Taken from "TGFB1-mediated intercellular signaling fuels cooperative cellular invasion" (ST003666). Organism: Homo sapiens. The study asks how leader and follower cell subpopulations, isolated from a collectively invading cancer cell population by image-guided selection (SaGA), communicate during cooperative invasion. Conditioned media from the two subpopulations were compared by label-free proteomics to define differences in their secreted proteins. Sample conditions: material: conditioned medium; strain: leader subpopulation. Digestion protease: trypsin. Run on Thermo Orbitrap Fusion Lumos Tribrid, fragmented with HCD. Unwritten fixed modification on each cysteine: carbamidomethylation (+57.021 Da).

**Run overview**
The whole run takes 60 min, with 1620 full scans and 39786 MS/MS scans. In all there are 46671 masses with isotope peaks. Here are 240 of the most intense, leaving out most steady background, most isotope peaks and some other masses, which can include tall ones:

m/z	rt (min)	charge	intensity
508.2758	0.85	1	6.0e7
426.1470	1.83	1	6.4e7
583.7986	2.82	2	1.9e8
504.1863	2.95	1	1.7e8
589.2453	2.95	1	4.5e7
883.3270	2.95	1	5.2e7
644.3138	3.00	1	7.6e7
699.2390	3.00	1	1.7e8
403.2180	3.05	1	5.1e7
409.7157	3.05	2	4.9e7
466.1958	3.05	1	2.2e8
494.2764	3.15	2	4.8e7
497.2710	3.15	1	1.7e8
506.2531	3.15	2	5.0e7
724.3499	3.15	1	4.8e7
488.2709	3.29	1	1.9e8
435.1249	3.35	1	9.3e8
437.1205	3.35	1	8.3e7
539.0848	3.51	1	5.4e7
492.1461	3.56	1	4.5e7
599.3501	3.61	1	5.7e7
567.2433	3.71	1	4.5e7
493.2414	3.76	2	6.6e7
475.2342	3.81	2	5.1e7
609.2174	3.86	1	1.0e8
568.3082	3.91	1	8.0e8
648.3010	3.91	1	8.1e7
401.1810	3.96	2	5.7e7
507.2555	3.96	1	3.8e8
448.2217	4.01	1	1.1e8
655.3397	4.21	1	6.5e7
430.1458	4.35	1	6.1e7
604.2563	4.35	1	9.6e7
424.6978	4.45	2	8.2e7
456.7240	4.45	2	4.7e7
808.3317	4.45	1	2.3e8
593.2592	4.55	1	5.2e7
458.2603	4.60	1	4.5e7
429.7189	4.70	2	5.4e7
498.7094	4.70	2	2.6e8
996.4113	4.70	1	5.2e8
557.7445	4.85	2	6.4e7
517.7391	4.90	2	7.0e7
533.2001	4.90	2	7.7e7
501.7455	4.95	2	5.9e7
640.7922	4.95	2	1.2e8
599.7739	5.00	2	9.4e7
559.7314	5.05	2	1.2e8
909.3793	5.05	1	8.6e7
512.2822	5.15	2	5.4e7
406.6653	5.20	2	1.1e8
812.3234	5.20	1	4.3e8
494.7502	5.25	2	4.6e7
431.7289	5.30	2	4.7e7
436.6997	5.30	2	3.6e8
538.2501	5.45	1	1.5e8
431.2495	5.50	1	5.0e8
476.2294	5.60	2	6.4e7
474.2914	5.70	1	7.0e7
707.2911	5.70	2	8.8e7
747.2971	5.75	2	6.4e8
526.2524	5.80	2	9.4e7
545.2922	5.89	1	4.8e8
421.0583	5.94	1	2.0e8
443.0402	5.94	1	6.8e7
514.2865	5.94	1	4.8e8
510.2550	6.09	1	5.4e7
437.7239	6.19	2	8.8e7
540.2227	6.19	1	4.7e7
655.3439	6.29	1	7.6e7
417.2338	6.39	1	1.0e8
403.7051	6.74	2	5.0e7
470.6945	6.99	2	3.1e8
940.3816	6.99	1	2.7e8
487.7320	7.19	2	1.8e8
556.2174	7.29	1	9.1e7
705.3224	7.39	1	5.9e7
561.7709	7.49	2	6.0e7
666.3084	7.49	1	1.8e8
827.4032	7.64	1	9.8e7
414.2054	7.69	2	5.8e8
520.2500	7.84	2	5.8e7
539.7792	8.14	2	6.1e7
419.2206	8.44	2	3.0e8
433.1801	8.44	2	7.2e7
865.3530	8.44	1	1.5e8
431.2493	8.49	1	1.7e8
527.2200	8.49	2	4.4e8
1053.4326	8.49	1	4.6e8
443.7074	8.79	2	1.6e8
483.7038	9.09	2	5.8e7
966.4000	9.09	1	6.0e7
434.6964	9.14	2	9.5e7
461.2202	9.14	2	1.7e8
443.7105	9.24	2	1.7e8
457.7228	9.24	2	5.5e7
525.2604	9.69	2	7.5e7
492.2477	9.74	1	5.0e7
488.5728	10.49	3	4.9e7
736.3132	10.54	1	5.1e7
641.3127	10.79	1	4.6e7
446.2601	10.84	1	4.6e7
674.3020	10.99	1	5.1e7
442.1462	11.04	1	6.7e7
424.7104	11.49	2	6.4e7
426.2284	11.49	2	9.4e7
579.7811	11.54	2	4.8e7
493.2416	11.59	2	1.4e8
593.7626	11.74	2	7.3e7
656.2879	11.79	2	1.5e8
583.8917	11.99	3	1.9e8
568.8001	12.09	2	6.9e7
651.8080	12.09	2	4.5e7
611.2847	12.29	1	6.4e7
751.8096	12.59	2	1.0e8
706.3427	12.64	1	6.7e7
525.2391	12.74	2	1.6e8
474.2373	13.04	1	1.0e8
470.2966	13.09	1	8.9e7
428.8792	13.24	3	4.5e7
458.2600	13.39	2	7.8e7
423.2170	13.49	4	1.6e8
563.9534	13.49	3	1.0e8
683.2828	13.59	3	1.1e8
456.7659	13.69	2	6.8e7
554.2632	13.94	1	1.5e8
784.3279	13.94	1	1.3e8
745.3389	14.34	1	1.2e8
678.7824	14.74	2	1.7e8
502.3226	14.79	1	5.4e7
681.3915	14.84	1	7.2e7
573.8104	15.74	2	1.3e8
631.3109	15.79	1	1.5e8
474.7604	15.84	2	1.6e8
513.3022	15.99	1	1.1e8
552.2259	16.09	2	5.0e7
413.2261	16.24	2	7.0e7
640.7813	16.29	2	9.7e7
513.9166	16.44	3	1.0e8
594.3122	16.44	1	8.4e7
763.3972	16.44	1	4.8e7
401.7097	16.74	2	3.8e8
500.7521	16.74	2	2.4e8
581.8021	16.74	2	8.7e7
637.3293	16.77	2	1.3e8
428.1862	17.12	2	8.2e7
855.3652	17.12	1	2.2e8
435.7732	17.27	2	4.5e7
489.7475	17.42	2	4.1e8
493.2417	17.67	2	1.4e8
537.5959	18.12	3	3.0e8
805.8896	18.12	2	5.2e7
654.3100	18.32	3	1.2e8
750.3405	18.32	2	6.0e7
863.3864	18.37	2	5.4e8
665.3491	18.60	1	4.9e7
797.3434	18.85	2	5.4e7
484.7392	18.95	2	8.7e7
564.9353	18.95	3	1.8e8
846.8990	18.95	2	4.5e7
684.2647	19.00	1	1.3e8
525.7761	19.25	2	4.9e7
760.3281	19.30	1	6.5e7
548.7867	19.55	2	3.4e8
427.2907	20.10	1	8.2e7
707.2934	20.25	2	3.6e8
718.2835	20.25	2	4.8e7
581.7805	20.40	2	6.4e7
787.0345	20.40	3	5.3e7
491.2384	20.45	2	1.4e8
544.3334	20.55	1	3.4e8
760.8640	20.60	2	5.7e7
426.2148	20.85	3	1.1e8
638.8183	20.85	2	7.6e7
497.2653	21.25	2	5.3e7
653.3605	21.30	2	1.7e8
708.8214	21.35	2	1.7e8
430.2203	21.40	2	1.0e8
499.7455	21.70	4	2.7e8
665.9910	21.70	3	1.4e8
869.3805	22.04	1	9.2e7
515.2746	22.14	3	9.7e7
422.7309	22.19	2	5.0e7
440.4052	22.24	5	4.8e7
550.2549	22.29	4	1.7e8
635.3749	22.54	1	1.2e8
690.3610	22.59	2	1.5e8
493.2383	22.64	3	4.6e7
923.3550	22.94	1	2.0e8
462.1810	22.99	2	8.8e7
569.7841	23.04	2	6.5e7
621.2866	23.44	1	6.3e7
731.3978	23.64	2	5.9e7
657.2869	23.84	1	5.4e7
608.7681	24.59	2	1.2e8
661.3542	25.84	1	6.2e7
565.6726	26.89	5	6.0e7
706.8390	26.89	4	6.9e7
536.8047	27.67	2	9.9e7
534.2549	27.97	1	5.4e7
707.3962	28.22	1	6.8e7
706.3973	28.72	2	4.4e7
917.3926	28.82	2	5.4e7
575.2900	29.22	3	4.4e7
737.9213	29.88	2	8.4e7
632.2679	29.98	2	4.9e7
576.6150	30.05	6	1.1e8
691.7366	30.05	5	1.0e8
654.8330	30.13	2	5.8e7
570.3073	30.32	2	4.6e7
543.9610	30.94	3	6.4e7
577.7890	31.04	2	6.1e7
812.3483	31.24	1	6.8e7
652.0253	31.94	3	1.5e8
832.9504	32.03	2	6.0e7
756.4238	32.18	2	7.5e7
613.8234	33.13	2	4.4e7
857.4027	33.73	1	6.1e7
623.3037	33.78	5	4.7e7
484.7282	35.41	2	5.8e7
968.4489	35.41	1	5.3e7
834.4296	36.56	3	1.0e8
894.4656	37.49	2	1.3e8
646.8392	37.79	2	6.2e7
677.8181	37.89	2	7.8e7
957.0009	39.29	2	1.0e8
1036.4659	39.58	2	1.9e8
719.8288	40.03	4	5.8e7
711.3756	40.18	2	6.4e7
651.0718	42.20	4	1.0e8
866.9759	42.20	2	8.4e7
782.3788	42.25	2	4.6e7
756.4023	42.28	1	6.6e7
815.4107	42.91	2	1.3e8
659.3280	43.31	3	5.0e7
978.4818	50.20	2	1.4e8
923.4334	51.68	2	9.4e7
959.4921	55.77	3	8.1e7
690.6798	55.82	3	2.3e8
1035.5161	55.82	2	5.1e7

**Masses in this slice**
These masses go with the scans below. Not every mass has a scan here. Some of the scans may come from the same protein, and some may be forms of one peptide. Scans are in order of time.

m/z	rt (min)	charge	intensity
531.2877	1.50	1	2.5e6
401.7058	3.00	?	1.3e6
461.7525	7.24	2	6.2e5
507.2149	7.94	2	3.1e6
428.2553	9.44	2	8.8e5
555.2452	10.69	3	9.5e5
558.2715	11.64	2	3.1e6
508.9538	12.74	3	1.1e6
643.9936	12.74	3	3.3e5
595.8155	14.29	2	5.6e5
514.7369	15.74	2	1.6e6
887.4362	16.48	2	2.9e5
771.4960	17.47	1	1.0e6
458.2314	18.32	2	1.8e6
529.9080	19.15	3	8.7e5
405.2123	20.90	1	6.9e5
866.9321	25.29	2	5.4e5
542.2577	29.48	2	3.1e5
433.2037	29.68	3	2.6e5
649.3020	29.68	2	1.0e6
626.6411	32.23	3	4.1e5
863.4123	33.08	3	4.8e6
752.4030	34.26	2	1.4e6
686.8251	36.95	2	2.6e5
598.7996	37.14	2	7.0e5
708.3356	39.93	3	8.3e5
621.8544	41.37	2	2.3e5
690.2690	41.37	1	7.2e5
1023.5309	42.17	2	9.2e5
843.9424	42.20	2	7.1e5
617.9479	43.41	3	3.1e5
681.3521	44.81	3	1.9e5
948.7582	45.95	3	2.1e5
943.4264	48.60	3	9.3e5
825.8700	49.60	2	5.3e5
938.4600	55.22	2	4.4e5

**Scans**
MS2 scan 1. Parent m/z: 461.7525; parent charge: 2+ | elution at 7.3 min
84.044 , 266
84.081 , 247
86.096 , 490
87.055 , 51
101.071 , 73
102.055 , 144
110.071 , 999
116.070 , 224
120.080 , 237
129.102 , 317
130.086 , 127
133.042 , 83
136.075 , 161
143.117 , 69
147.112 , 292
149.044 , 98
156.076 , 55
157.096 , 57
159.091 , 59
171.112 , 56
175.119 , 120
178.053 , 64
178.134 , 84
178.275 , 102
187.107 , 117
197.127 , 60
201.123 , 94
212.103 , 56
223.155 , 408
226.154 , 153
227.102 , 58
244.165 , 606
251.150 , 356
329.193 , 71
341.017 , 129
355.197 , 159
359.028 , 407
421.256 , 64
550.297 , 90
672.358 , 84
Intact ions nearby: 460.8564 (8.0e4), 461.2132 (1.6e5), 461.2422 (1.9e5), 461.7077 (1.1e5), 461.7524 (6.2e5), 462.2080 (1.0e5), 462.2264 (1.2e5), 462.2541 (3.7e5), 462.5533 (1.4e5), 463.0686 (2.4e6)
Possible sequences:
1. HLGLEEPK: 98%
Protein: Insulin-like growth factor-binding protein 2 (IGFBP2, P18065)
Fragment matches:
- y1, 147.11
- y2, 244.17
- y6, 672.36
- b2, 251.15
- b4, 421.26
- b5, 550.30
- y1-H2O, 129.10
- y1-NH3, 130.09
- y2-H2O, 226.15
- y3-H2O, 355.20
- a2, 223.16
- internal-LG-CO, 143.12
- internal-LG, 171.11
- internal-EP, 227.10
- imm E-H2O, 84.04
- imm K-NH3, 84.08
- imm L/I, 86.10
- imm E, 102.06
- imm H, 110.07

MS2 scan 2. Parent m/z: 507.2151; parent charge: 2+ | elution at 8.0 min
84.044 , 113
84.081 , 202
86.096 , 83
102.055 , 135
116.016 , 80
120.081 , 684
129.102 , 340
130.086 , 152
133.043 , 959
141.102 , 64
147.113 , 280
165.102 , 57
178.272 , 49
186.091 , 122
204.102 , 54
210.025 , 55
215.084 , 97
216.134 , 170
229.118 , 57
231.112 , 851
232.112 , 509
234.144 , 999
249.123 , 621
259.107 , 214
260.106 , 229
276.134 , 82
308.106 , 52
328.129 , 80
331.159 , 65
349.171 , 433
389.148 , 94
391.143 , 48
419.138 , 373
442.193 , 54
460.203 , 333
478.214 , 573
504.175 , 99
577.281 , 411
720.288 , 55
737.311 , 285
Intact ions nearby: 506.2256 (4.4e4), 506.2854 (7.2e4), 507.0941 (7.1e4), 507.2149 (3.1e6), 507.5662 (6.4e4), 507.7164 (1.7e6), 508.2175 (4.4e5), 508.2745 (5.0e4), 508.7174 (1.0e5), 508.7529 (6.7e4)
Possible sequences:
1. EFCVEDSK: 99%
Protein: Prostaglandin E synthase 3 (PTGES3, Q15185)
Fragment matches:
- y1, 147.11
- y2, 234.14
- y3, 349.17
- y4, 478.21
- y5, 577.28
- y6, 737.31
- y1-H2O, 129.10
- y1-NH3, 130.09
- y2-H2O, 216.13
- y3-H2O, 331.16
- y4-H2O, 460.20
- y6-NH3, 720.29
- b2-H2O, 259.11
- b3-H2O, 419.14
- a1, 102.06
- a2, 249.12
- internal-VE, 229.12
- internal-CV-CO, 232.11
- internal-CV, 260.11
- internal-FC, 308.11
- internal-CVE, 389.15
- internal-CVED, 504.18
- imm E-H2O, 84.04
- imm K-NH3, 84.08
- imm F, 120.08
- imm C(cam), 133.04

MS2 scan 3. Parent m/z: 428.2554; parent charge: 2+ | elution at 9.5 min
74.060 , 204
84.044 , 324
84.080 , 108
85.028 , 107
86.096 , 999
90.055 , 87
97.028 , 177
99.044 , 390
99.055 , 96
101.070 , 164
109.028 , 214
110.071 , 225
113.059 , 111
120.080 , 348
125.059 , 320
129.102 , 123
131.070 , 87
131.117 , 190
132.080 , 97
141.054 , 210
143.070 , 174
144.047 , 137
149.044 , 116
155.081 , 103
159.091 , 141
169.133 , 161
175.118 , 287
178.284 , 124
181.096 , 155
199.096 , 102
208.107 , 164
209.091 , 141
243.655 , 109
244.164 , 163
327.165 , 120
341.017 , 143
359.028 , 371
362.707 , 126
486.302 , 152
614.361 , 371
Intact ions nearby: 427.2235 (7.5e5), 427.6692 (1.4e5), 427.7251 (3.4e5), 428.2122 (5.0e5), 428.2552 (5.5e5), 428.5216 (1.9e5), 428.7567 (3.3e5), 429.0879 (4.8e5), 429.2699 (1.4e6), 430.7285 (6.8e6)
Possible sequences:
1. IQGAPTIR: 40%
Protein: Insulin-like growth factor-binding protein 2 (IGFBP2, P18065), if the peptide is right
Fragment matches:
- y1, 175.12
- y4, 486.30
- y4^2, 243.66
- y6, 614.36
- y7-H2O^2, 362.71
- internal-GAPT, 327.17
- imm T, 74.06
- imm Q-NH3, 84.04
- imm L/I, 86.10
- imm Q, 101.07

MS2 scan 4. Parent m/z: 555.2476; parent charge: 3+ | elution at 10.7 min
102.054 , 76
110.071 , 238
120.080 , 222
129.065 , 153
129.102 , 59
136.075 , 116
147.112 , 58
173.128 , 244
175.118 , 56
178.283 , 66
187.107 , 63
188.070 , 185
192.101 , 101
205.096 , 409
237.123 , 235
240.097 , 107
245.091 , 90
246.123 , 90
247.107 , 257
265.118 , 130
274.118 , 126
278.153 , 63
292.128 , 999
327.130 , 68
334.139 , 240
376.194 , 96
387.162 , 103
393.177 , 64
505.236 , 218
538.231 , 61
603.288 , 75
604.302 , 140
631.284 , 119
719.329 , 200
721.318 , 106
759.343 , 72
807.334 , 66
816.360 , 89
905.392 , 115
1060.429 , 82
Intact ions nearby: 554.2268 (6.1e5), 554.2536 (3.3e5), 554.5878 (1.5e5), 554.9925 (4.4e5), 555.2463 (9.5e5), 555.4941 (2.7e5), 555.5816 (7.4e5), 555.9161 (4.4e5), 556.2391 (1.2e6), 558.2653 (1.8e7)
Possible sequences:
1. DDRPFQGEDVENSR: 99%
Protein: Afadin (AFDN, P55196)
Fragment matches:
- y1, 175.12
- y3, 376.19
- y4, 505.24
- y5, 604.30
- y6, 719.33
- y8, 905.39
- b3, 387.16
- b5, 631.28
- b6, 759.34
- b7, 816.36
- b9, 1060.43
- a5, 603.29
- imm E, 102.05
- imm F, 120.08

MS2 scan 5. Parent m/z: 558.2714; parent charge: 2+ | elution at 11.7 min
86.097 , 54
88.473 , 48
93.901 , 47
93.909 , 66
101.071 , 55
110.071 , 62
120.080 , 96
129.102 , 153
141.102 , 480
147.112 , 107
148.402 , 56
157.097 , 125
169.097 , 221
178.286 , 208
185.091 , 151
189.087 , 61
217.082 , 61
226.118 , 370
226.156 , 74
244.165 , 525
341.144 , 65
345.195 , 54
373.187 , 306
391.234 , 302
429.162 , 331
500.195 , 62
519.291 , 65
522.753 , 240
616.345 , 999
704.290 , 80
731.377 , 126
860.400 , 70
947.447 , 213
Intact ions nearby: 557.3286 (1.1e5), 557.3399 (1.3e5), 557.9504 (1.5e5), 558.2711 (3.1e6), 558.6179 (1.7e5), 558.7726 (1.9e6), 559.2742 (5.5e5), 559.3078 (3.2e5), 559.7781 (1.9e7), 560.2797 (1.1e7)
Possible sequences:
1. APSEDPQFPK: 99%
Protein: Sulfhydryl oxidase 1 (QSOX1, O00391)
Fragment matches:
- y1, 147.11
- y2, 244.17
- y3, 391.23
- y4, 519.29
- y5, 616.35
- y6, 731.38
- y8, 947.45
- y9^2, 522.75
- b2, 169.10
- b5, 500.20
- y1-H2O, 129.10
- y2-H2O, 226.16
- a2, 141.10
- internal-PS-CO, 157.10
- internal-PS, 185.09
- internal-SE-CO, 189.09
- internal-SE, 217.08
- internal-PQ, 226.12
- internal-DPQ, 341.14
- internal-PQF, 373.19
- internal-PSED, 429.16
- imm Q, 101.07
- imm F, 120.08

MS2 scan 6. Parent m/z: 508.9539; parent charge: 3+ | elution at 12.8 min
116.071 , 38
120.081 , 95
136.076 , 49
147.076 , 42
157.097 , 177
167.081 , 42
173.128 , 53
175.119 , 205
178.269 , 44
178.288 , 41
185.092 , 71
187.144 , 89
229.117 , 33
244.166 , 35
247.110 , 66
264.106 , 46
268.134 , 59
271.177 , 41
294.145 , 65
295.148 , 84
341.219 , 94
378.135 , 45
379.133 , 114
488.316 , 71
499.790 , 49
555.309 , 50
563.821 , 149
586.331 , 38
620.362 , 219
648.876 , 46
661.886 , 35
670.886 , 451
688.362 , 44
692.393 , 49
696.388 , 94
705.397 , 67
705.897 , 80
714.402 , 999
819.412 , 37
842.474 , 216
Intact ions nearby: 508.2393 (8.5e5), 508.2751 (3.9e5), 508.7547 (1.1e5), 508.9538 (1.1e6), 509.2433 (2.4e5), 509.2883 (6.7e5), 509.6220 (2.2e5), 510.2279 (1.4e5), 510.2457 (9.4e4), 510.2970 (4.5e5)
Possible sequences:
1. PSTLQRPQETVIR: 99%
Protein: Afadin (AFDN, P55196)
Fragment matches:
- y1, 175.12
- y4, 488.32
- y7, 842.47
- y8^2, 499.79
- y9^2, 563.82
- y10^2, 620.36
- y11^2, 670.89
- y12^2, 714.40
- b2, 185.09
- y2-NH3, 271.18
- y9-NH3^2, 555.31
- y11-H2O^2, 661.89
- y12-H2O^2, 705.40
- b2-H2O, 167.08
- a2, 157.10
- y12-H2O^2 M+1, 705.90

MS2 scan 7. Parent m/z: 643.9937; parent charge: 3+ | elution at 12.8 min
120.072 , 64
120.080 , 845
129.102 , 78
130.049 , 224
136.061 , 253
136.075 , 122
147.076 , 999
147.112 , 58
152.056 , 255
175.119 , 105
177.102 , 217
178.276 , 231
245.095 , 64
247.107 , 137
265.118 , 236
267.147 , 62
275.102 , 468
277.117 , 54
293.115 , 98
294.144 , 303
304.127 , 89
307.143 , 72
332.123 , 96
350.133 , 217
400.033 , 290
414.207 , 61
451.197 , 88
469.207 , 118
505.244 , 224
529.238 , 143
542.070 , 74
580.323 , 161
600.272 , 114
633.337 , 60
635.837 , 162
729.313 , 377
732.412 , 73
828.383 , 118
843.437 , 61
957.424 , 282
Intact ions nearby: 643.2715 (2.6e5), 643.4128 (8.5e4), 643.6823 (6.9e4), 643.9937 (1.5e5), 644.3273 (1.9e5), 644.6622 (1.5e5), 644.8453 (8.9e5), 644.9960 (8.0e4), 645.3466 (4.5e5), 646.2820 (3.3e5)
Possible sequences:
1. RAADDAEVEIQVKPTCK: 99%
Protein: Calsyntenin-3 (CLSTN3, Q9BQT9)
Fragment matches:
- y1, 147.11
- y2, 307.14
- y4, 505.24
- y5, 633.34
- y6, 732.41
- b4, 414.21
- b5, 529.24
- b5^2, 265.12
- b6, 600.27
- b7, 729.31
- b8, 828.38
- b9, 957.42
- y1-H2O, 129.10
- y7-NH3, 843.44

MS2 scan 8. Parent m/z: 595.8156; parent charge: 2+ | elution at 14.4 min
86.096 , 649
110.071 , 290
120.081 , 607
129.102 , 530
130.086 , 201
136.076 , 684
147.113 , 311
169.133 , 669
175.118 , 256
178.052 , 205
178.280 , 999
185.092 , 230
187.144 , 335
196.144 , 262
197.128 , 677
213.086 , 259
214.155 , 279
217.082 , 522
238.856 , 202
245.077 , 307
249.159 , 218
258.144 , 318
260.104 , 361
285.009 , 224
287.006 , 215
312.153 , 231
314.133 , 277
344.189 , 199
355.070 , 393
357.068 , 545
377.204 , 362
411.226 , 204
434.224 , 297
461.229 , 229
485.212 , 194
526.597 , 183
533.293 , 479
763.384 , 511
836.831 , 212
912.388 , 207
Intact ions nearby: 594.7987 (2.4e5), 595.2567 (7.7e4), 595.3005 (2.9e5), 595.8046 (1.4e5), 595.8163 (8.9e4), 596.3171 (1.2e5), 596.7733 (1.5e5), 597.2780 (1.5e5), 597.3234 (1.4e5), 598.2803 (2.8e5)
Possible sequences:
1. QLSVTEVGTEK: 99%
Protein: Afadin (AFDN, P55196)
Fragment matches:
- y1, 147.11
- y3, 377.20
- y4, 434.22
- y5, 533.29
- y7, 763.38
- y1-H2O, 129.10
- y1-NH3, 130.09
- y2-H2O, 258.14
- b3-NH3, 312.15
- b4-NH3, 411.23
- a2, 214.16
- imm L/I, 86.10

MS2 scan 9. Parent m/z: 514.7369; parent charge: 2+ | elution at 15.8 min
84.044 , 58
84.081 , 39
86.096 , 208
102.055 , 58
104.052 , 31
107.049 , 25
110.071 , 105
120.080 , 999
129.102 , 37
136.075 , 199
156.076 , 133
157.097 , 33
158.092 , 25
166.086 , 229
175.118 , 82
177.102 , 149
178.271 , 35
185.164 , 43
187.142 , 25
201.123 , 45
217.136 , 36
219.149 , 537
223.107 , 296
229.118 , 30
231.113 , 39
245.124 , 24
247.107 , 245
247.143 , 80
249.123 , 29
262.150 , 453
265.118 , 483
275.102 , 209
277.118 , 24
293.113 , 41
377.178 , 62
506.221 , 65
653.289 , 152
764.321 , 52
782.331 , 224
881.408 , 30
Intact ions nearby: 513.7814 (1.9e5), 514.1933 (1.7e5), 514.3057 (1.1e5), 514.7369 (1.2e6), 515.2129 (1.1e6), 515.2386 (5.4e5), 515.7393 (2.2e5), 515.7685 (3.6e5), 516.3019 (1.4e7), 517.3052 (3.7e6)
Possible sequences:
1. FVEFEDSR: 99%
Protein: Serine/arginine-rich splicing factor 6 (SRSF6, Q13247)
Fragment matches:
- y1, 175.12
- y2, 262.15
- y3, 377.18
- y4, 506.22
- y5, 653.29
- y6, 782.33
- y7, 881.41
- b2, 247.14
- y1-NH3, 158.09
- y2-NH3, 245.12
- y6-H2O, 764.32
- a2, 219.15
- internal-VE-CO, 201.12
- internal-VE, 229.12
- internal-EF-CO, 249.12
- internal-EF, 277.12
- imm E-H2O, 84.04
- imm E, 102.06
- imm F, 120.08

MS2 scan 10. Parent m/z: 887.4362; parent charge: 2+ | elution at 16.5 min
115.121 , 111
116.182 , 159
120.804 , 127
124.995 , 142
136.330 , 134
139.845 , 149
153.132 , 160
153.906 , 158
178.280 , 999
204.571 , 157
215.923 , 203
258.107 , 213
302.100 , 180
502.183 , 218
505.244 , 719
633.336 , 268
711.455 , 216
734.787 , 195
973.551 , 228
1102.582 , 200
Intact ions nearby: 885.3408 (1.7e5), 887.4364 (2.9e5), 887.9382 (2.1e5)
Against scan 7, the neutral mass is about 156.10 Da lighter. The peaks in common include scan 7's y4 and y5. Shifted by that mass: scan 7's b4 to 258.11 (b3 here).
Possible sequences:
1. AADDAEVEIQVKPTCK: 90%
Protein: Calsyntenin-3 (CLSTN3, Q9BQT9)
Fragment matches:
- y4, 505.24
- y5, 633.34
- y8, 973.55
- y9, 1102.58
- b3, 258.11

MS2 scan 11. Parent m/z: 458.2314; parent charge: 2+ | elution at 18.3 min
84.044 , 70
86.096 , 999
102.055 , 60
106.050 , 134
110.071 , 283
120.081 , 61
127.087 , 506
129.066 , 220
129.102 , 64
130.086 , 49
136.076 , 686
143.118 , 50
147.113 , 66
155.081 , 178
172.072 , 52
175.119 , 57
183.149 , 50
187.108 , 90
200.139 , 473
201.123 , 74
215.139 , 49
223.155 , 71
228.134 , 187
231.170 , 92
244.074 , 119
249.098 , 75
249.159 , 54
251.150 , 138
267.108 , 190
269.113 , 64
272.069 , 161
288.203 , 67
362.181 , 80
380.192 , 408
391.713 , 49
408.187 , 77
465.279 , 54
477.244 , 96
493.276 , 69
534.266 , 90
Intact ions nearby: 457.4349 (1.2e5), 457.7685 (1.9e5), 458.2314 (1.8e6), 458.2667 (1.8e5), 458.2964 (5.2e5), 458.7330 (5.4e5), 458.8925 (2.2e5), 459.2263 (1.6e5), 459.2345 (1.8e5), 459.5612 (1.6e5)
Possible sequences:
1. GPLEHLYS: 40%
Protein: Insulin-like growth factor-binding protein 2 (IGFBP2, P18065), if the peptide is right
Fragment matches:
- y1, 106.05
- y2, 269.11
- b2, 155.08
- b5, 534.27
- a2, 127.09
- internal-HL-CO, 223.16
- internal-EH-H2O, 249.10
- internal-HL, 251.15
- internal-EH, 267.11
- internal-LEH-H2O, 362.18
- internal-LEH, 380.19
- internal-PLEH, 477.24
- internal-LEHL, 493.28
- imm E-H2O, 84.04
- imm L/I, 86.10
- imm E, 102.06
- imm H, 110.07
- imm Y, 136.08

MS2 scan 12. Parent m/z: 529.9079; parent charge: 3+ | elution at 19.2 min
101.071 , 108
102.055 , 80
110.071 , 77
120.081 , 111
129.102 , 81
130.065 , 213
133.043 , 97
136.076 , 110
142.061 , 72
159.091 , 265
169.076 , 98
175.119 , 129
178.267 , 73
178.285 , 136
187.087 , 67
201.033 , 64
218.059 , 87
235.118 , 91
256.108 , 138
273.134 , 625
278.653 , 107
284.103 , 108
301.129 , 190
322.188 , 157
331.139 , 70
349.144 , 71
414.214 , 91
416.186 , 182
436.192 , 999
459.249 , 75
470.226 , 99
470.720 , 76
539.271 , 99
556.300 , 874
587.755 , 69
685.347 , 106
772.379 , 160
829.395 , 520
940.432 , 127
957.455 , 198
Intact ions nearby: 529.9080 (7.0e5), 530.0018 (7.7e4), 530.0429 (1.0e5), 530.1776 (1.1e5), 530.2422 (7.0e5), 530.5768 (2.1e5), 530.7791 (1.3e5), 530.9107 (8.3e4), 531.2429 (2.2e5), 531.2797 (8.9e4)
Possible sequences:
1. NWIGCQGSEPHFR: 99%
Protein: Sulfhydryl oxidase 1 (QSOX1, O00391)
Fragment matches:
- y1, 175.12
- y2, 322.19
- y3, 459.25
- y4, 556.30
- y4^2, 278.65
- y5, 685.35
- y6, 772.38
- y7, 829.40
- y8, 957.46
- y10^2, 587.76
- b2, 301.13
- b3, 414.21
- y4-NH3, 539.27
- y8-NH3, 940.43
- y8-H2O^2, 470.23
- y8-NH3^2, 470.72
- b2-NH3, 284.10
- a2, 273.13
- internal-GC, 218.06
- internal-PH, 235.12
- imm Q, 101.07
- imm E, 102.06
- imm H, 110.07
- imm F, 120.08
- imm C(cam), 133.04
- imm W, 159.09

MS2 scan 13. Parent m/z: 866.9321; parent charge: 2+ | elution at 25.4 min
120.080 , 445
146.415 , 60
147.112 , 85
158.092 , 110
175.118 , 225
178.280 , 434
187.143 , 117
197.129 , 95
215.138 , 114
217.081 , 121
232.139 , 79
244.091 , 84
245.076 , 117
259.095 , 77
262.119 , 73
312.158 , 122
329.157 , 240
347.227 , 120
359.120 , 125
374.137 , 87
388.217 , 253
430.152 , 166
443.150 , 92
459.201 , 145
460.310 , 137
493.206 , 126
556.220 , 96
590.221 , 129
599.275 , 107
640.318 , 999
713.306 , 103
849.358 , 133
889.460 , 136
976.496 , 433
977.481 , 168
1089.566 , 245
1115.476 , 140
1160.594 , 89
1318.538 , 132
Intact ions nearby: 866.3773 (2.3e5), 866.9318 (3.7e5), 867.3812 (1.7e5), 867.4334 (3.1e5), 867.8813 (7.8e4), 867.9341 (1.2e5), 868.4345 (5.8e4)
Possible sequences:
1. LTDENALSGNEELTVK: 99%
Protein: Endoplasmin (HSP90B1, P14625)
Fragment matches:
- y1, 147.11
- y3, 347.23
- y4, 460.31
- y8, 889.46
- y9, 976.50
- y10, 1089.57
- y11, 1160.59
- b2, 215.14
- b4, 459.20
- b2-H2O, 197.13
- b3-H2O, 312.16
- b5-NH3, 556.22
- a2, 187.14
- internal-DEN, 359.12
- internal-DENA, 430.15

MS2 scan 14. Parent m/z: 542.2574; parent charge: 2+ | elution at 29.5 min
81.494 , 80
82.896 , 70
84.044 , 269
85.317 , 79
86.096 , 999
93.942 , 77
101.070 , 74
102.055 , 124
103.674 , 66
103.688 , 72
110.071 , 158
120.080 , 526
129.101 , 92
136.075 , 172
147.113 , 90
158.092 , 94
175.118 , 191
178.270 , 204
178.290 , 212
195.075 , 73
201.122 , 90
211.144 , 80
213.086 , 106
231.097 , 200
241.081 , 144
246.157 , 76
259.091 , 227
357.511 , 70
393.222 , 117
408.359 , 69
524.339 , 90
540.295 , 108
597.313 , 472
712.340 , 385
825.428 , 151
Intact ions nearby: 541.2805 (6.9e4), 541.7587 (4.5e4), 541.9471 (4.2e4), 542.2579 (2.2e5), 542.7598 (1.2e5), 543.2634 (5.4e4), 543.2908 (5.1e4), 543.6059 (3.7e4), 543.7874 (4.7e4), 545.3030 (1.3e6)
Possible sequences:
1. EEIDGFFAR: 99%
Protein: Sulfhydryl oxidase 1 (QSOX1, O00391)
Fragment matches:
- y1, 175.12
- y2, 246.16
- y3, 393.22
- y4, 540.30
- y5, 597.31
- y6, 712.34
- y7, 825.43
- b2, 259.09
- y1-NH3, 158.09
- b2-H2O, 241.08
- a1, 102.06
- a2, 231.10
- imm E-H2O, 84.04
- imm L/I, 86.10
- imm F, 120.08

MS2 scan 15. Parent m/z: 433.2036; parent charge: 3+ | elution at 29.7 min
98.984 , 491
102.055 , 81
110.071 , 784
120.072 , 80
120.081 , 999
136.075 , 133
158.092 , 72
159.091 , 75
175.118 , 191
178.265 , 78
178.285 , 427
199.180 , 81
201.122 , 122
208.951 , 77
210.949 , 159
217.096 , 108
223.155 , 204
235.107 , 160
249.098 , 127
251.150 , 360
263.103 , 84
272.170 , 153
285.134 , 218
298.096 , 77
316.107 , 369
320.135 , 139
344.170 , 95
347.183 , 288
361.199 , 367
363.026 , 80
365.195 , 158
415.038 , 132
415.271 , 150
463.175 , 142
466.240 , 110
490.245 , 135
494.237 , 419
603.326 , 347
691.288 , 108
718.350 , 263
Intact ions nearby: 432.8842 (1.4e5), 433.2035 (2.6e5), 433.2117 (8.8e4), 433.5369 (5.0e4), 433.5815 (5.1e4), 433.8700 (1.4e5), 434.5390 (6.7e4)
Possible sequences:
1. HLNEIDLFHC: 99%
Protein: Prostaglandin E synthase 3 (PTGES3, Q15185)
Fragment matches:
- y2, 316.11
- y3, 463.18
- y5, 691.29
- b2, 251.15
- b3, 365.20
- b4, 494.24
- y2-H2O, 298.10
- b3-H2O, 347.18
- a2, 223.16
- a4, 466.24
- internal-FH, 285.13
- imm E, 102.06
- imm H, 110.07
- imm F, 120.08

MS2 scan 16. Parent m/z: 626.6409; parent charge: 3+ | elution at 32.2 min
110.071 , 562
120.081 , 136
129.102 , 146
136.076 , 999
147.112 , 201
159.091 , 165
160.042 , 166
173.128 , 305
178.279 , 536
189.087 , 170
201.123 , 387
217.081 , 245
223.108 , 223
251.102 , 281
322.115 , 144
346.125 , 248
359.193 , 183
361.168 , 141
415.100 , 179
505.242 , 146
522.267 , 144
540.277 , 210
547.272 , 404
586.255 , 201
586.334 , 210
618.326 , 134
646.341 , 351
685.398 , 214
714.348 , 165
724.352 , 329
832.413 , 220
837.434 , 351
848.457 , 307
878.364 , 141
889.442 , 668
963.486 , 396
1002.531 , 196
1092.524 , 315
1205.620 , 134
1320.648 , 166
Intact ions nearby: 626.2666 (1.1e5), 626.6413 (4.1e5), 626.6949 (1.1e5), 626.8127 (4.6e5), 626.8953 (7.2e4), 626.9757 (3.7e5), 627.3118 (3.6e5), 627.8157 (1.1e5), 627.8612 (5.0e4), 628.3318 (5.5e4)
Possible sequences:
1. LSEEVDLEDYVARPDK: 99%
Protein: 26S proteasome regulatory subunit 6B (PSMC4, P43686)
Fragment matches:
- y1, 147.11
- y3, 359.19
- y5, 586.33
- y6, 685.40
- y7, 848.46
- y8, 963.49
- y9, 1092.52
- y10, 1205.62
- y11, 1320.65
- b2, 201.12
- y1-H2O, 129.10
- a2, 173.13
- internal-SEE, 346.13
- imm Y, 136.08

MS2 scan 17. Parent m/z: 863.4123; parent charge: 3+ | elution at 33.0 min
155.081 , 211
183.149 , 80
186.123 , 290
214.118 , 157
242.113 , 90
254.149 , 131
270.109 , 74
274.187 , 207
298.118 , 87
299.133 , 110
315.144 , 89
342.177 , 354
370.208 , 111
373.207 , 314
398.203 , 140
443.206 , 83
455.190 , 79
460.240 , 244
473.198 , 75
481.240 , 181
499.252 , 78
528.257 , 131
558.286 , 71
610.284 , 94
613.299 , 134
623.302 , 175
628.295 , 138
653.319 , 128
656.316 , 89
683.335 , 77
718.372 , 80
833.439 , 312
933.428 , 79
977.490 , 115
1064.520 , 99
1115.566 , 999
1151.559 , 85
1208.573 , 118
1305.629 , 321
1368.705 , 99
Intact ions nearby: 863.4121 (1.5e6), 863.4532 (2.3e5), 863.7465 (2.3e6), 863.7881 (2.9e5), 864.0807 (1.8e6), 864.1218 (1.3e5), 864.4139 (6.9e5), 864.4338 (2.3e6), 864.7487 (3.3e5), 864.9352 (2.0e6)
Possible sequences:
1. KPEWQVERESISRLMQNYEK and a calcium ion in place of two protons (+37.947 Da), position not fixed by the fragments: 40%
Protein: Probable ATP-dependent RNA helicase DDX10 (DDX10, Q13206), if the peptide is right
Fragment matches:
- y11, 1368.71
- y8-NH3, 1064.52
- y9-NH3, 1151.56

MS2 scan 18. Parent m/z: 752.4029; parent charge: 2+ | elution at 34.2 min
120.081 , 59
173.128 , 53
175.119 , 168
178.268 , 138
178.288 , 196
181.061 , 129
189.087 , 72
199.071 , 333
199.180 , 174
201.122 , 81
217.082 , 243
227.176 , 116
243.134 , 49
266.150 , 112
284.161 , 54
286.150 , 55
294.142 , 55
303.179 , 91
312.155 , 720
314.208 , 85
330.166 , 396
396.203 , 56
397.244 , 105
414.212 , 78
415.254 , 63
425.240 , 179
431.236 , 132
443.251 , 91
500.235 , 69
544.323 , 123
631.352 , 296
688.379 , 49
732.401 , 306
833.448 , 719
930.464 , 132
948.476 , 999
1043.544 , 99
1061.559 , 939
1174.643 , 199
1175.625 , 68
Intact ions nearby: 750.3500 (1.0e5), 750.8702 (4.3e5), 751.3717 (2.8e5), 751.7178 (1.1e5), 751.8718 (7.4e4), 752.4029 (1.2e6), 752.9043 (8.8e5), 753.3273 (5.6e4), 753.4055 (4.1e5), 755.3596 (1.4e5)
Possible sequences:
1. ESLLLDTTSLQQR: 99%
Protein: Calsyntenin-3 (CLSTN3, Q9BQT9)
Fragment matches:
- y1, 175.12
- y2, 303.18
- y3, 431.24
- y4, 544.32
- y5, 631.35
- y6, 732.40
- y7, 833.45
- y8, 948.48
- y9, 1061.56
- y10, 1174.64
- b2, 217.08
- b3, 330.17
- b4, 443.25
- y2-NH3, 286.15
- y3-NH3, 414.21
- y8-H2O, 930.46
- y9-H2O, 1043.54
- b2-H2O, 199.07
- b3-H2O, 312.16
- b4-H2O, 425.24
- a2, 189.09
- a4, 415.25
- internal-SL-CO, 173.13
- internal-LL-CO, 199.18
- internal-SL, 201.12
- internal-LL, 227.18
- internal-SLL, 314.21

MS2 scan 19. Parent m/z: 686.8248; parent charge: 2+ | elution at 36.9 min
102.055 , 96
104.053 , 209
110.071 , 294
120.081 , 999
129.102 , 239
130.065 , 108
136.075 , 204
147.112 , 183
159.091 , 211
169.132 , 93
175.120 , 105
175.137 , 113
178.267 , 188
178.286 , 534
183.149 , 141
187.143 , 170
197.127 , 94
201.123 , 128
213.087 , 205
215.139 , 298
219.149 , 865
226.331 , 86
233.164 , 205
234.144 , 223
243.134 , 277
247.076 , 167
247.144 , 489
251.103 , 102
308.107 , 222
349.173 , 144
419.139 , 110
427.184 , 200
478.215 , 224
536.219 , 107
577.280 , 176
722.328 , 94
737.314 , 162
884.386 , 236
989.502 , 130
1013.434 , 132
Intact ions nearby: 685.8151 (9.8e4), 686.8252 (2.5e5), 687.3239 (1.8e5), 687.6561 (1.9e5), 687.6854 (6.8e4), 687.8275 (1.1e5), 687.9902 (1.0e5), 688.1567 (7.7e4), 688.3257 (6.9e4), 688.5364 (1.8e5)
Against scan 2, the neutral mass is about 359.22 Da heavier. Recurring here: scan 2's y1, y2, y3, y4, y5 and y6.
Possible sequences:
1. VFIEFCVEDSK: 99%
Protein: Prostaglandin E synthase 3 (PTGES3, Q15185)
Fragment matches:
- y1, 147.11
- y2, 234.14
- y3, 349.17
- y4, 478.22
- y5, 577.28
- y6, 737.31
- y7, 884.39
- y8, 1013.43
- b2, 247.14
- y1-H2O, 129.10
- a2, 219.15
- internal-IE-CO, 215.14
- internal-IE, 243.13
- internal-FC, 308.11
- internal-EFCV, 536.22
- imm E, 102.06
- imm F, 120.08

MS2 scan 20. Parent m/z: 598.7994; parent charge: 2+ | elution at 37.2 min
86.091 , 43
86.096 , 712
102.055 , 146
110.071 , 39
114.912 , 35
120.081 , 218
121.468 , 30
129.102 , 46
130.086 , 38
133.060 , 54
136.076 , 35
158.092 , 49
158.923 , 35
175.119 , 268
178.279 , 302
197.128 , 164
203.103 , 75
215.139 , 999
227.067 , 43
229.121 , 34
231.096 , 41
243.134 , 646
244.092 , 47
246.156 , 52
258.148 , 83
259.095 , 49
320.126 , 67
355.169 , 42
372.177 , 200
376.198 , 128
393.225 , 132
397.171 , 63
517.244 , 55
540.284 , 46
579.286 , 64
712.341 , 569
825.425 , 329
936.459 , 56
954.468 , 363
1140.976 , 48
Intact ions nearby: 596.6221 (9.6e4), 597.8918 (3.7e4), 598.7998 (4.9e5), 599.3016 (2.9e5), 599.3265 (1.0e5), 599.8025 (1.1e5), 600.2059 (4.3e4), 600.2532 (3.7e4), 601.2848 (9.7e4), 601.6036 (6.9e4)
Compared with scan 14, the neutral mass is about 113.08 Da heavier. Shared peaks include that scan's y1, y2, y3, y6 and y7. Moved by the same mass: that scan's b2 to 372.18 (b3 here).
Possible sequences:
1. LEEIDGFFAR: 99%
Protein: Sulfhydryl oxidase 1 (QSOX1, O00391)
Fragment matches:
- y1, 175.12
- y2, 246.16
- y3, 393.23
- y6, 712.34
- y7, 825.43
- y8, 954.47
- b2, 243.13
- b3, 372.18
- y1-NH3, 158.09
- y3-NH3, 376.20
- y8-H2O, 936.46
- a2, 215.14
- internal-EE-CO, 231.10
- internal-EE, 259.10
- internal-DGF, 320.13
- imm L/I, 86.10
- imm E, 102.06
- imm F, 120.08

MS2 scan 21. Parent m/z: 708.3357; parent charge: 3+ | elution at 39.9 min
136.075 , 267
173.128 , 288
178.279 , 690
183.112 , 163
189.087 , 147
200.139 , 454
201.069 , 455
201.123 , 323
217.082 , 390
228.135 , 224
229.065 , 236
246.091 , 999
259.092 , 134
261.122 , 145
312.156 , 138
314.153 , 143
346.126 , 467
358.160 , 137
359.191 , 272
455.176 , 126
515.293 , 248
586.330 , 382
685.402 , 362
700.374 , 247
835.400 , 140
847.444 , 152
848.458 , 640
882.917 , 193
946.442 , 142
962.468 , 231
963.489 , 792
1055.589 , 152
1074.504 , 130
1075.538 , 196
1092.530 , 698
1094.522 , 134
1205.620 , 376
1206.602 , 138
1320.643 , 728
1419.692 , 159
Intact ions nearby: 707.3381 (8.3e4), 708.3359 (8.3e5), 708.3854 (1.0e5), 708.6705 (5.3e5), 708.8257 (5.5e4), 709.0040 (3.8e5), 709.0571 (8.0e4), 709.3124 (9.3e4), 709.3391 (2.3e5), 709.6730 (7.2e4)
Against scan 16, the neutral mass is about 245.08 Da heavier. Shared peaks include that scan's y3, y5, y6, y7, y8, y9, y10 and y11.
Possible sequences:
1. MNLSEEVDLEDYVARPDK: 99%
Protein: 26S proteasome regulatory subunit 6B (PSMC4, P43686)
Fragment matches:
- y3, 359.19
- y4, 515.29
- y5, 586.33
- y6, 685.40
- y7, 848.46
- y8, 963.49
- y9, 1092.53
- y10, 1205.62
- y11, 1320.64
- b2, 246.09
- b2-NH3, 229.07
- internal-LS-CO, 173.13
- internal-LS-H2O, 183.11
- internal-SE-CO, 189.09
- internal-NL-CO, 200.14
- internal-LS, 201.12
- internal-SE, 217.08
- internal-NL, 228.14
- internal-EE, 259.09
- internal-SEE, 346.13
- internal-EEV, 358.16
- imm Y, 136.08

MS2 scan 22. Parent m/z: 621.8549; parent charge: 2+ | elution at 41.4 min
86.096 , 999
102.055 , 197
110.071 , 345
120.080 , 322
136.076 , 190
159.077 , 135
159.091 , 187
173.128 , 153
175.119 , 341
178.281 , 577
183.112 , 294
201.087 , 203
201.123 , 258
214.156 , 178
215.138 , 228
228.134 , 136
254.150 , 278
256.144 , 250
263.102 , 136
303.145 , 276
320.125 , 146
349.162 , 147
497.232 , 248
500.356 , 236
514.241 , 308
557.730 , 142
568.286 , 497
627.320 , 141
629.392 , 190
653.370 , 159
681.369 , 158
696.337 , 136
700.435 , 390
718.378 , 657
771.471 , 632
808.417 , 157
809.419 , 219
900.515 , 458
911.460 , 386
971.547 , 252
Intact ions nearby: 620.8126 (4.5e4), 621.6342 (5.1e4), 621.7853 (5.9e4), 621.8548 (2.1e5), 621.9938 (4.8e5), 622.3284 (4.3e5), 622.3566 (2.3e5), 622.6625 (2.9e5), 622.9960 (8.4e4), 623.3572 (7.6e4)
Possible sequences:
1. LSAAEAAEVILR: 99%
Protein: T-complex protein 1 subunit beta (CCT2, P78371)
Fragment matches:
- y1, 175.12
- y4, 500.36
- y5, 629.39
- y6, 700.44
- y7, 771.47
- y8, 900.52
- y9, 971.55
- b2, 201.12
- b2-H2O, 183.11
- b3-H2O, 254.15
- a2, 173.13
- imm L/I, 86.10
- imm E, 102.06

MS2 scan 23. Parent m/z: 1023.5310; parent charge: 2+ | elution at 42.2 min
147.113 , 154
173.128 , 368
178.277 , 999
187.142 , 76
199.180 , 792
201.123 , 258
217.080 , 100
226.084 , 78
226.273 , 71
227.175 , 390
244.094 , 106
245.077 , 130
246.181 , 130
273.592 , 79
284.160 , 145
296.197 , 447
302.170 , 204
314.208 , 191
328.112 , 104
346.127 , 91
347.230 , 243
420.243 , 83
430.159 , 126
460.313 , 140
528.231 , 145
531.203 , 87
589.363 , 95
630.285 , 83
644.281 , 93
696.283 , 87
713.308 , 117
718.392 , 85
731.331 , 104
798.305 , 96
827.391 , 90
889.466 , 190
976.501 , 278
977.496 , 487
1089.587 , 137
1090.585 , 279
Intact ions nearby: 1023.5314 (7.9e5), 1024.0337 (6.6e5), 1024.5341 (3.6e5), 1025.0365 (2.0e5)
Compared with scan 13, the neutral mass is about 313.20 Da heavier. Shared peaks include scan 13's y1, y3, y4, y8, y9 and y10.
Possible sequences:
1. LISLTDENALSGNEELTVK: 99%
Protein: Endoplasmin (HSP90B1, P14625)
Fragment matches:
- y1, 147.11
- y2, 246.18
- y3, 347.23
- y4, 460.31
- y5, 589.36
- y6, 718.39
- y8, 889.47
- y9, 976.50
- y10, 1089.59
- b2, 227.18
- b3, 314.21
- b3-H2O, 296.20
- a2, 199.18
- internal-IS-CO, 173.13
- internal-IS, 201.12
- internal-TD, 217.08
- internal-EN-H2O, 226.08
- internal-EN, 244.09
- internal-DE, 245.08
- internal-SLT-H2O, 284.16
- internal-SLT, 302.17
- internal-TDE-H2O, 328.11
- internal-TDE, 346.13
- internal-DENA, 430.16

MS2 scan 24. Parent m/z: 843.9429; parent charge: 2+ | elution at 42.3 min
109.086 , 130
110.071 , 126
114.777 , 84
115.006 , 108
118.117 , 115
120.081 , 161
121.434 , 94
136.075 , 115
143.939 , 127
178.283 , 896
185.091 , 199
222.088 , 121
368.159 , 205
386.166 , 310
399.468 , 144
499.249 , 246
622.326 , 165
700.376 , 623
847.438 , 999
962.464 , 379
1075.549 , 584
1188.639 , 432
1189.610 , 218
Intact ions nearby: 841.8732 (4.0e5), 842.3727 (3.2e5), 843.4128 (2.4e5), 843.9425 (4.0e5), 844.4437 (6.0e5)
Possible sequences:
1. SPSNIILDFPAAGSAAR: 90%
Protein: Sulfhydryl oxidase 1 (QSOX1, O00391)
Fragment matches:
- y8, 700.38
- y9, 847.44
- y10, 962.46
- y11, 1075.55
- y12, 1188.64
- b2, 185.09
- b4, 386.17
- b5, 499.25
- b4-H2O, 368.16
- imm F, 120.08

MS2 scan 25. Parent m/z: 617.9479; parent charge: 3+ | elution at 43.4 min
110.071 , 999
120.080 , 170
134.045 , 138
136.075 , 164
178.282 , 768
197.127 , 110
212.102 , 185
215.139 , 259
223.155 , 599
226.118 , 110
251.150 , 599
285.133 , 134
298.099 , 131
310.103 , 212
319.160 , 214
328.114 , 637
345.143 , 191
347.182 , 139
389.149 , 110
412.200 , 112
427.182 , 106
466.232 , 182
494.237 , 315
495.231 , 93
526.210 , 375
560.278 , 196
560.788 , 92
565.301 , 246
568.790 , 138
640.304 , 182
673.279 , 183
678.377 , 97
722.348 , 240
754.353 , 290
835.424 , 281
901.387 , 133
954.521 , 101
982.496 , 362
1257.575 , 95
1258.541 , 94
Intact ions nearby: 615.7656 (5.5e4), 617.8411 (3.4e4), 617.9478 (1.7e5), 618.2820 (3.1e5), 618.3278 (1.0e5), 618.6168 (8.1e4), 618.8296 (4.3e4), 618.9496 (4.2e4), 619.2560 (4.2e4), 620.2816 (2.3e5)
Possible sequences:
1. HLNEIDLFHCIDPND: 99%
Protein: Prostaglandin E synthase 3 (PTGES3, Q15185)
Fragment matches:
- y1, 134.05
- y3, 345.14
- b2, 251.15
- b4, 494.24
- b6, 722.35
- b7, 835.42
- b8, 982.50
- b9^2, 560.28
- b10^2, 640.30
- b12^2, 754.35
- y3-NH3, 328.11
- b3-H2O, 347.18
- a2, 223.16
- internal-PN, 212.10
- internal-FH, 285.13
- internal-HC, 298.10
- internal-CID, 389.15
- internal-HCID, 526.21
- imm H, 110.07
- imm F, 120.08

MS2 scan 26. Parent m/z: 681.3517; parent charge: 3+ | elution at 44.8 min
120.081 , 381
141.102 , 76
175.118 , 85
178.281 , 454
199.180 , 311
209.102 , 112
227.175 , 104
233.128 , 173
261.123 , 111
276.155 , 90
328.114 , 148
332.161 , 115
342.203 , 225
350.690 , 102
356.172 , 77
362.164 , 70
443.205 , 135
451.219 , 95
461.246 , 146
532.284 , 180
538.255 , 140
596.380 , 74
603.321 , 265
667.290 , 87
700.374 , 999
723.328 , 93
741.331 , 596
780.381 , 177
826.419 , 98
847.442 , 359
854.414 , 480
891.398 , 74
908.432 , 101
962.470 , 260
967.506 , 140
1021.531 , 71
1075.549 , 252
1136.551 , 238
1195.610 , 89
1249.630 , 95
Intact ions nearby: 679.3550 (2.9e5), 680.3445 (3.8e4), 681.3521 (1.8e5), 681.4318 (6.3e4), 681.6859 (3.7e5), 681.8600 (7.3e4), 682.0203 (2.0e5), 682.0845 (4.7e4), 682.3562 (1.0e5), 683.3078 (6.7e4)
Relative to scan 24, the neutral mass is about 355.16 Da heavier. The peaks in common include that scan's y8, y9, y10 and y11. Moved by the same mass: that scan's b4 to 741.33 (b7 here), b5 to 854.41 (b8 here).
Possible sequences:
1. AHFSPSNIILDFPAAGSAAR: 99%
Protein: Sulfhydryl oxidase 1 (QSOX1, O00391)
Fragment matches:
- y1, 175.12
- y5, 461.25
- y6, 532.28
- y7, 603.32
- y8, 700.37
- y8^2, 350.69
- y9, 847.44
- y10, 962.47
- y11, 1075.55
- b2, 209.10
- b3, 356.17
- b4, 443.21
- b7, 741.33
- b8, 854.41
- b9, 967.51
- b11, 1195.61
- b7-H2O, 723.33
- b7-H2O^2, 362.16
- a8, 826.42
- precursor^2, 1021.53
- internal-FSP, 332.16
- imm F, 120.08
Likely interfering peptide: ILDLQLEFDEK, charge 2, m/z 681.86; its peaks: b2 227.18, y2 276.16, b3 342.20, y5 667.29, y6 780.38, y7 908.43, y9 1136.55, y10 1249.63

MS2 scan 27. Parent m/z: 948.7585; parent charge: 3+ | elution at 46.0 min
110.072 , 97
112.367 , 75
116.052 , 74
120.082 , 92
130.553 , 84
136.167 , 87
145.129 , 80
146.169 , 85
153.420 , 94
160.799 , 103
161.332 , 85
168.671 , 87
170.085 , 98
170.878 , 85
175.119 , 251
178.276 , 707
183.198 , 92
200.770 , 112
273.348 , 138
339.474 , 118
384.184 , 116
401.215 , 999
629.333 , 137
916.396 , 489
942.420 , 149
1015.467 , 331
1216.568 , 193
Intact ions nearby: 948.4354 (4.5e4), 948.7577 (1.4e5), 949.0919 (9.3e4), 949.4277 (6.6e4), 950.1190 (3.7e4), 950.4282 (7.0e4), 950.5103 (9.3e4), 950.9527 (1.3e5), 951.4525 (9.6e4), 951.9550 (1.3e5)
Possible sequences:
1. M(+15.99)SDEIVHNLDGCEISLVGDDLDPER: 60%
Protein: Calsyntenin-3 (CLSTN3, Q9BQT9), if the peptide is right
Fragment matches:
- y1, 175.12
- y3, 401.22
- y8, 916.40
- y9, 1015.47
- y3-NH3, 384.18
- imm H, 110.07

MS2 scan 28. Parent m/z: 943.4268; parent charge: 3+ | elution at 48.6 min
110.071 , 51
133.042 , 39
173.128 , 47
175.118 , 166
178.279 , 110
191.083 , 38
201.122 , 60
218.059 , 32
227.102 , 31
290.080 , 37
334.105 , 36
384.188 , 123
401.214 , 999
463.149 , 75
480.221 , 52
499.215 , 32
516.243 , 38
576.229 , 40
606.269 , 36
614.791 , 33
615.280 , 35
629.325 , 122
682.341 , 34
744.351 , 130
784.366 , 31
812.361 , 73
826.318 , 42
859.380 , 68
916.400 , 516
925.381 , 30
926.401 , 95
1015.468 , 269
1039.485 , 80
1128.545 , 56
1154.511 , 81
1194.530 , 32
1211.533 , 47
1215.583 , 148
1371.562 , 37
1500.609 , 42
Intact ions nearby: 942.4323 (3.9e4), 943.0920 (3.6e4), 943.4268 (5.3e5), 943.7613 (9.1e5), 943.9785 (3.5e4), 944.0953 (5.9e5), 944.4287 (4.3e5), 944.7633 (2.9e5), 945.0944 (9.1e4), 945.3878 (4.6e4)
Possible sequences:
1. MSDEIVHNLDGCEISLVGDDLDPER: 99%
Protein: Calsyntenin-3 (CLSTN3, Q9BQT9)
Fragment matches:
- y1, 175.12
- y3, 401.21
- y4, 516.24
- y5, 629.33
- y6, 744.35
- y7, 859.38
- y8, 916.40
- y9, 1015.47
- y10, 1128.55
- y11, 1215.58
- b3, 334.11
- b4, 463.15
- b5, 576.23
- b7, 812.36
- b8, 926.40
- b9, 1039.49
- b10, 1154.51
- b11, 1211.53
- b11^2, 606.27
- b12, 1371.56
- b13, 1500.61
- y3-NH3, 384.19
- y4-NH3, 499.22
- a2, 191.08
- a7, 784.37
- internal-IS-CO, 173.13
- internal-IS, 201.12
- internal-GC, 218.06
- internal-PE, 227.10
- internal-CE, 290.08
- internal-HNLD, 480.22
- imm H, 110.07
- imm C(cam), 133.04

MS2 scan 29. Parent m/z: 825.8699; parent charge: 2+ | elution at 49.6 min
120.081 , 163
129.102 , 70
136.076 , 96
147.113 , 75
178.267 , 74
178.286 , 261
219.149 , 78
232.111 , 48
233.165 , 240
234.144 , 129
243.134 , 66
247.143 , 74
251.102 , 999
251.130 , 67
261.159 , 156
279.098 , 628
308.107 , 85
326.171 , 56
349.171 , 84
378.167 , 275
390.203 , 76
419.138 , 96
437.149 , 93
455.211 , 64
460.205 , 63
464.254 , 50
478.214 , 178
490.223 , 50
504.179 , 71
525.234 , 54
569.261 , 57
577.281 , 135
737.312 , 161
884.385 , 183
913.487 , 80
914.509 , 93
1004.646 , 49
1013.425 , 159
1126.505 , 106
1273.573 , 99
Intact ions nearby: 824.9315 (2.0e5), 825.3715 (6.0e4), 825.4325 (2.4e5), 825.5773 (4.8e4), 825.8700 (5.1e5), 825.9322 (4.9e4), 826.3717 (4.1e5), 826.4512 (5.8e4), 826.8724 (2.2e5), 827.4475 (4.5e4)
Compared with scan 19, the neutral mass is about 278.09 Da heavier. Recurring here: that scan's y1, y2, y3, y4, y5, y6, y7 and y8. Shifted by that mass: scan 19's b2 to 525.23 (b4 here).
Possible sequences:
1. DYVFIEFCVEDSK: 99%
Protein: Prostaglandin E synthase 3 (PTGES3, Q15185)
Fragment matches:
- y1, 147.11
- y2, 234.14
- y3, 349.17
- y4, 478.21
- y5, 577.28
- y6, 737.31
- y7, 884.39
- y8, 1013.43
- y9, 1126.51
- y10, 1273.57
- b2, 279.10
- b3, 378.17
- b4, 525.23
- y1-H2O, 129.10
- y4-H2O, 460.21
- a2, 251.10
- internal-VF-CO, 219.15
- internal-FI-CO, 233.17
- internal-IE, 243.13
- internal-VF, 247.14
- internal-FI, 261.16
- internal-FC, 308.11
- internal-FIE, 390.20
- internal-EFC-H2O, 419.14
- internal-EFC, 437.15
- internal-CVED, 504.18
- imm F, 120.08
- imm Y, 136.08

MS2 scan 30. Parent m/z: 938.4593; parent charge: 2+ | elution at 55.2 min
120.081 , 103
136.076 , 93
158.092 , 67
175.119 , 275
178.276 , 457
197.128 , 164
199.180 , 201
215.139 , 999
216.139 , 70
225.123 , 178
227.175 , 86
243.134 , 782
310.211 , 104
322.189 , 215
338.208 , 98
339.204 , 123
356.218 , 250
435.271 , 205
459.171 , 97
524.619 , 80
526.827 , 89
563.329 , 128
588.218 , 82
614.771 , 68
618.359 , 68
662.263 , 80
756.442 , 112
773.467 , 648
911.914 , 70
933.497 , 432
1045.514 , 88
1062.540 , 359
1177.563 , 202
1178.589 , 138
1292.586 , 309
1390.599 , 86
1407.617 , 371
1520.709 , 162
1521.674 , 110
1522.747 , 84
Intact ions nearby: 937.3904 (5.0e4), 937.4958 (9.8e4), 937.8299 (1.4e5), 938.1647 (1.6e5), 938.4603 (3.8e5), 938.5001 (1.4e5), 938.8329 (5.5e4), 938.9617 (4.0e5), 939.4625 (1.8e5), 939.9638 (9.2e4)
Possible sequences:
1. EIILDDDECPLQIFR: 99%
Protein: Afadin (AFDN, P55196)
Fragment matches:
- y1, 175.12
- y2, 322.19
- y3, 435.27
- y4, 563.33
- y6, 773.47
- y7, 933.50
- y8, 1062.54
- y9, 1177.56
- y10, 1292.59
- y11, 1407.62
- y12, 1520.71
- b2, 243.13
- b3, 356.22
- y1-NH3, 158.09
- y6-NH3, 756.44
- y8-NH3, 1045.51
- y11-NH3, 1390.60
- b2-H2O, 225.12
- b3-H2O, 338.21
- a2, 215.14
- internal-II-CO, 199.18
- internal-II, 227.18
- internal-PLQ, 339.20
- internal-LDDD, 459.17
- imm F, 120.08
- a2 M+1, 216.14

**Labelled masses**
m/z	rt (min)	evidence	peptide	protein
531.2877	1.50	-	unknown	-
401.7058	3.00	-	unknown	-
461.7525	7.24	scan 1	HLGLEEPK	IGFBP2
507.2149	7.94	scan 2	EFCVEDSK	PTGES3
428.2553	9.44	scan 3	IQGAPTIR (only a guess)	IGFBP2, if the peptide is right
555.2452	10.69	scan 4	DDRPFQGEDVENSR	AFDN
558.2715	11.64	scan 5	APSEDPQFPK	QSOX1
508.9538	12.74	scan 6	PSTLQRPQETVIR	AFDN
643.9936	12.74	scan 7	RAADDAEVEIQVKPTCK	CLSTN3
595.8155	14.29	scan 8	QLSVTEVGTEK	AFDN
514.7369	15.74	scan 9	FVEFEDSR	SRSF6
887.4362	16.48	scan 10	AADDAEVEIQVKPTCK	CLSTN3
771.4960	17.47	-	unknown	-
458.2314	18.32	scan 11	GPLEHLYS (only a guess)	IGFBP2, if the peptide is right
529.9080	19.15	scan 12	NWIGCQGSEPHFR	QSOX1
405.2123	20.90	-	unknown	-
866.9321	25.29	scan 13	LTDENALSGNEELTVK	HSP90B1
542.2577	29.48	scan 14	EEIDGFFAR	QSOX1
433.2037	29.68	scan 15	HLNEIDLFHC	PTGES3
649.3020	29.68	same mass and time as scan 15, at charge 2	HLNEIDLFHC	PTGES3
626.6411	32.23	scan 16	LSEEVDLEDYVARPDK	PSMC4
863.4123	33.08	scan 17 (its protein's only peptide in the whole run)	KPEWQVERESISRLMQNYEK and a calcium ion in place of two protons (+37.947 Da), position not fixed by the fragments (only a guess)	DDX10, if the peptide is right (rests on one peptide)
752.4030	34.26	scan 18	ESLLLDTTSLQQR	CLSTN3
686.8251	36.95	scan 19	VFIEFCVEDSK	PTGES3
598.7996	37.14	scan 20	LEEIDGFFAR	QSOX1
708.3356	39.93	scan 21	MNLSEEVDLEDYVARPDK	PSMC4
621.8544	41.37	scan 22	LSAAEAAEVILR	CCT2
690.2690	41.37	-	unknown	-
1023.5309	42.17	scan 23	LISLTDENALSGNEELTVK	HSP90B1
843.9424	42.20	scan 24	SPSNIILDFPAAGSAAR	QSOX1
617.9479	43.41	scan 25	HLNEIDLFHCIDPND	PTGES3
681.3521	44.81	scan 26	AHFSPSNIILDFPAAGSAAR	QSOX1
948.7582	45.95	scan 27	M(+15.99)SDEIVHNLDGCEISLVGDDLDPER (uncertain)	CLSTN3, if the peptide is right
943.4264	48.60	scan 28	MSDEIVHNLDGCEISLVGDDLDPER	CLSTN3
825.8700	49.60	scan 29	DYVFIEFCVEDSK	PTGES3
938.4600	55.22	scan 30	EIILDDDECPLQIFR	AFDN

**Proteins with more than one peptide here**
- Scans 2, 15, 19, 25 and 29: 5 peptides of Prostaglandin E synthase 3 (PTGES3, Q15185). These scans cover residues 13-25 and 49-63 of its 160 residues.
- Scans 4, 6, 8 and 30: 4 peptides of Afadin (AFDN, P55196). These scans cover residues 184-197, 316-330, 422-432 and 1467-1479 of its 1824 residues.
- Scans 5, 12, 14, 20, 24 and 26: 6 peptides of Sulfhydryl oxidase 1 (QSOX1, O00391). These scans cover residues 173-182, 389-401, 491-500 and 533-552 of its 747 residues.
- Scans 7, 10, 18 and 28: 4 peptides of Calsyntenin-3 (CLSTN3, Q9BQT9). These scans cover residues 227-243 and 697-734 of its 956 residues. Scan 27 may belong here too.
- Scans 13 and 23: 2 peptides of Endoplasmin (HSP90B1, P14625). These scans cover residues 117-135 of its 803 residues.
- Scans 16 and 21: 2 peptides of 26S proteasome regulatory subunit 6B (PSMC4, P43686). These scans cover residues 352-369 of its 418 residues.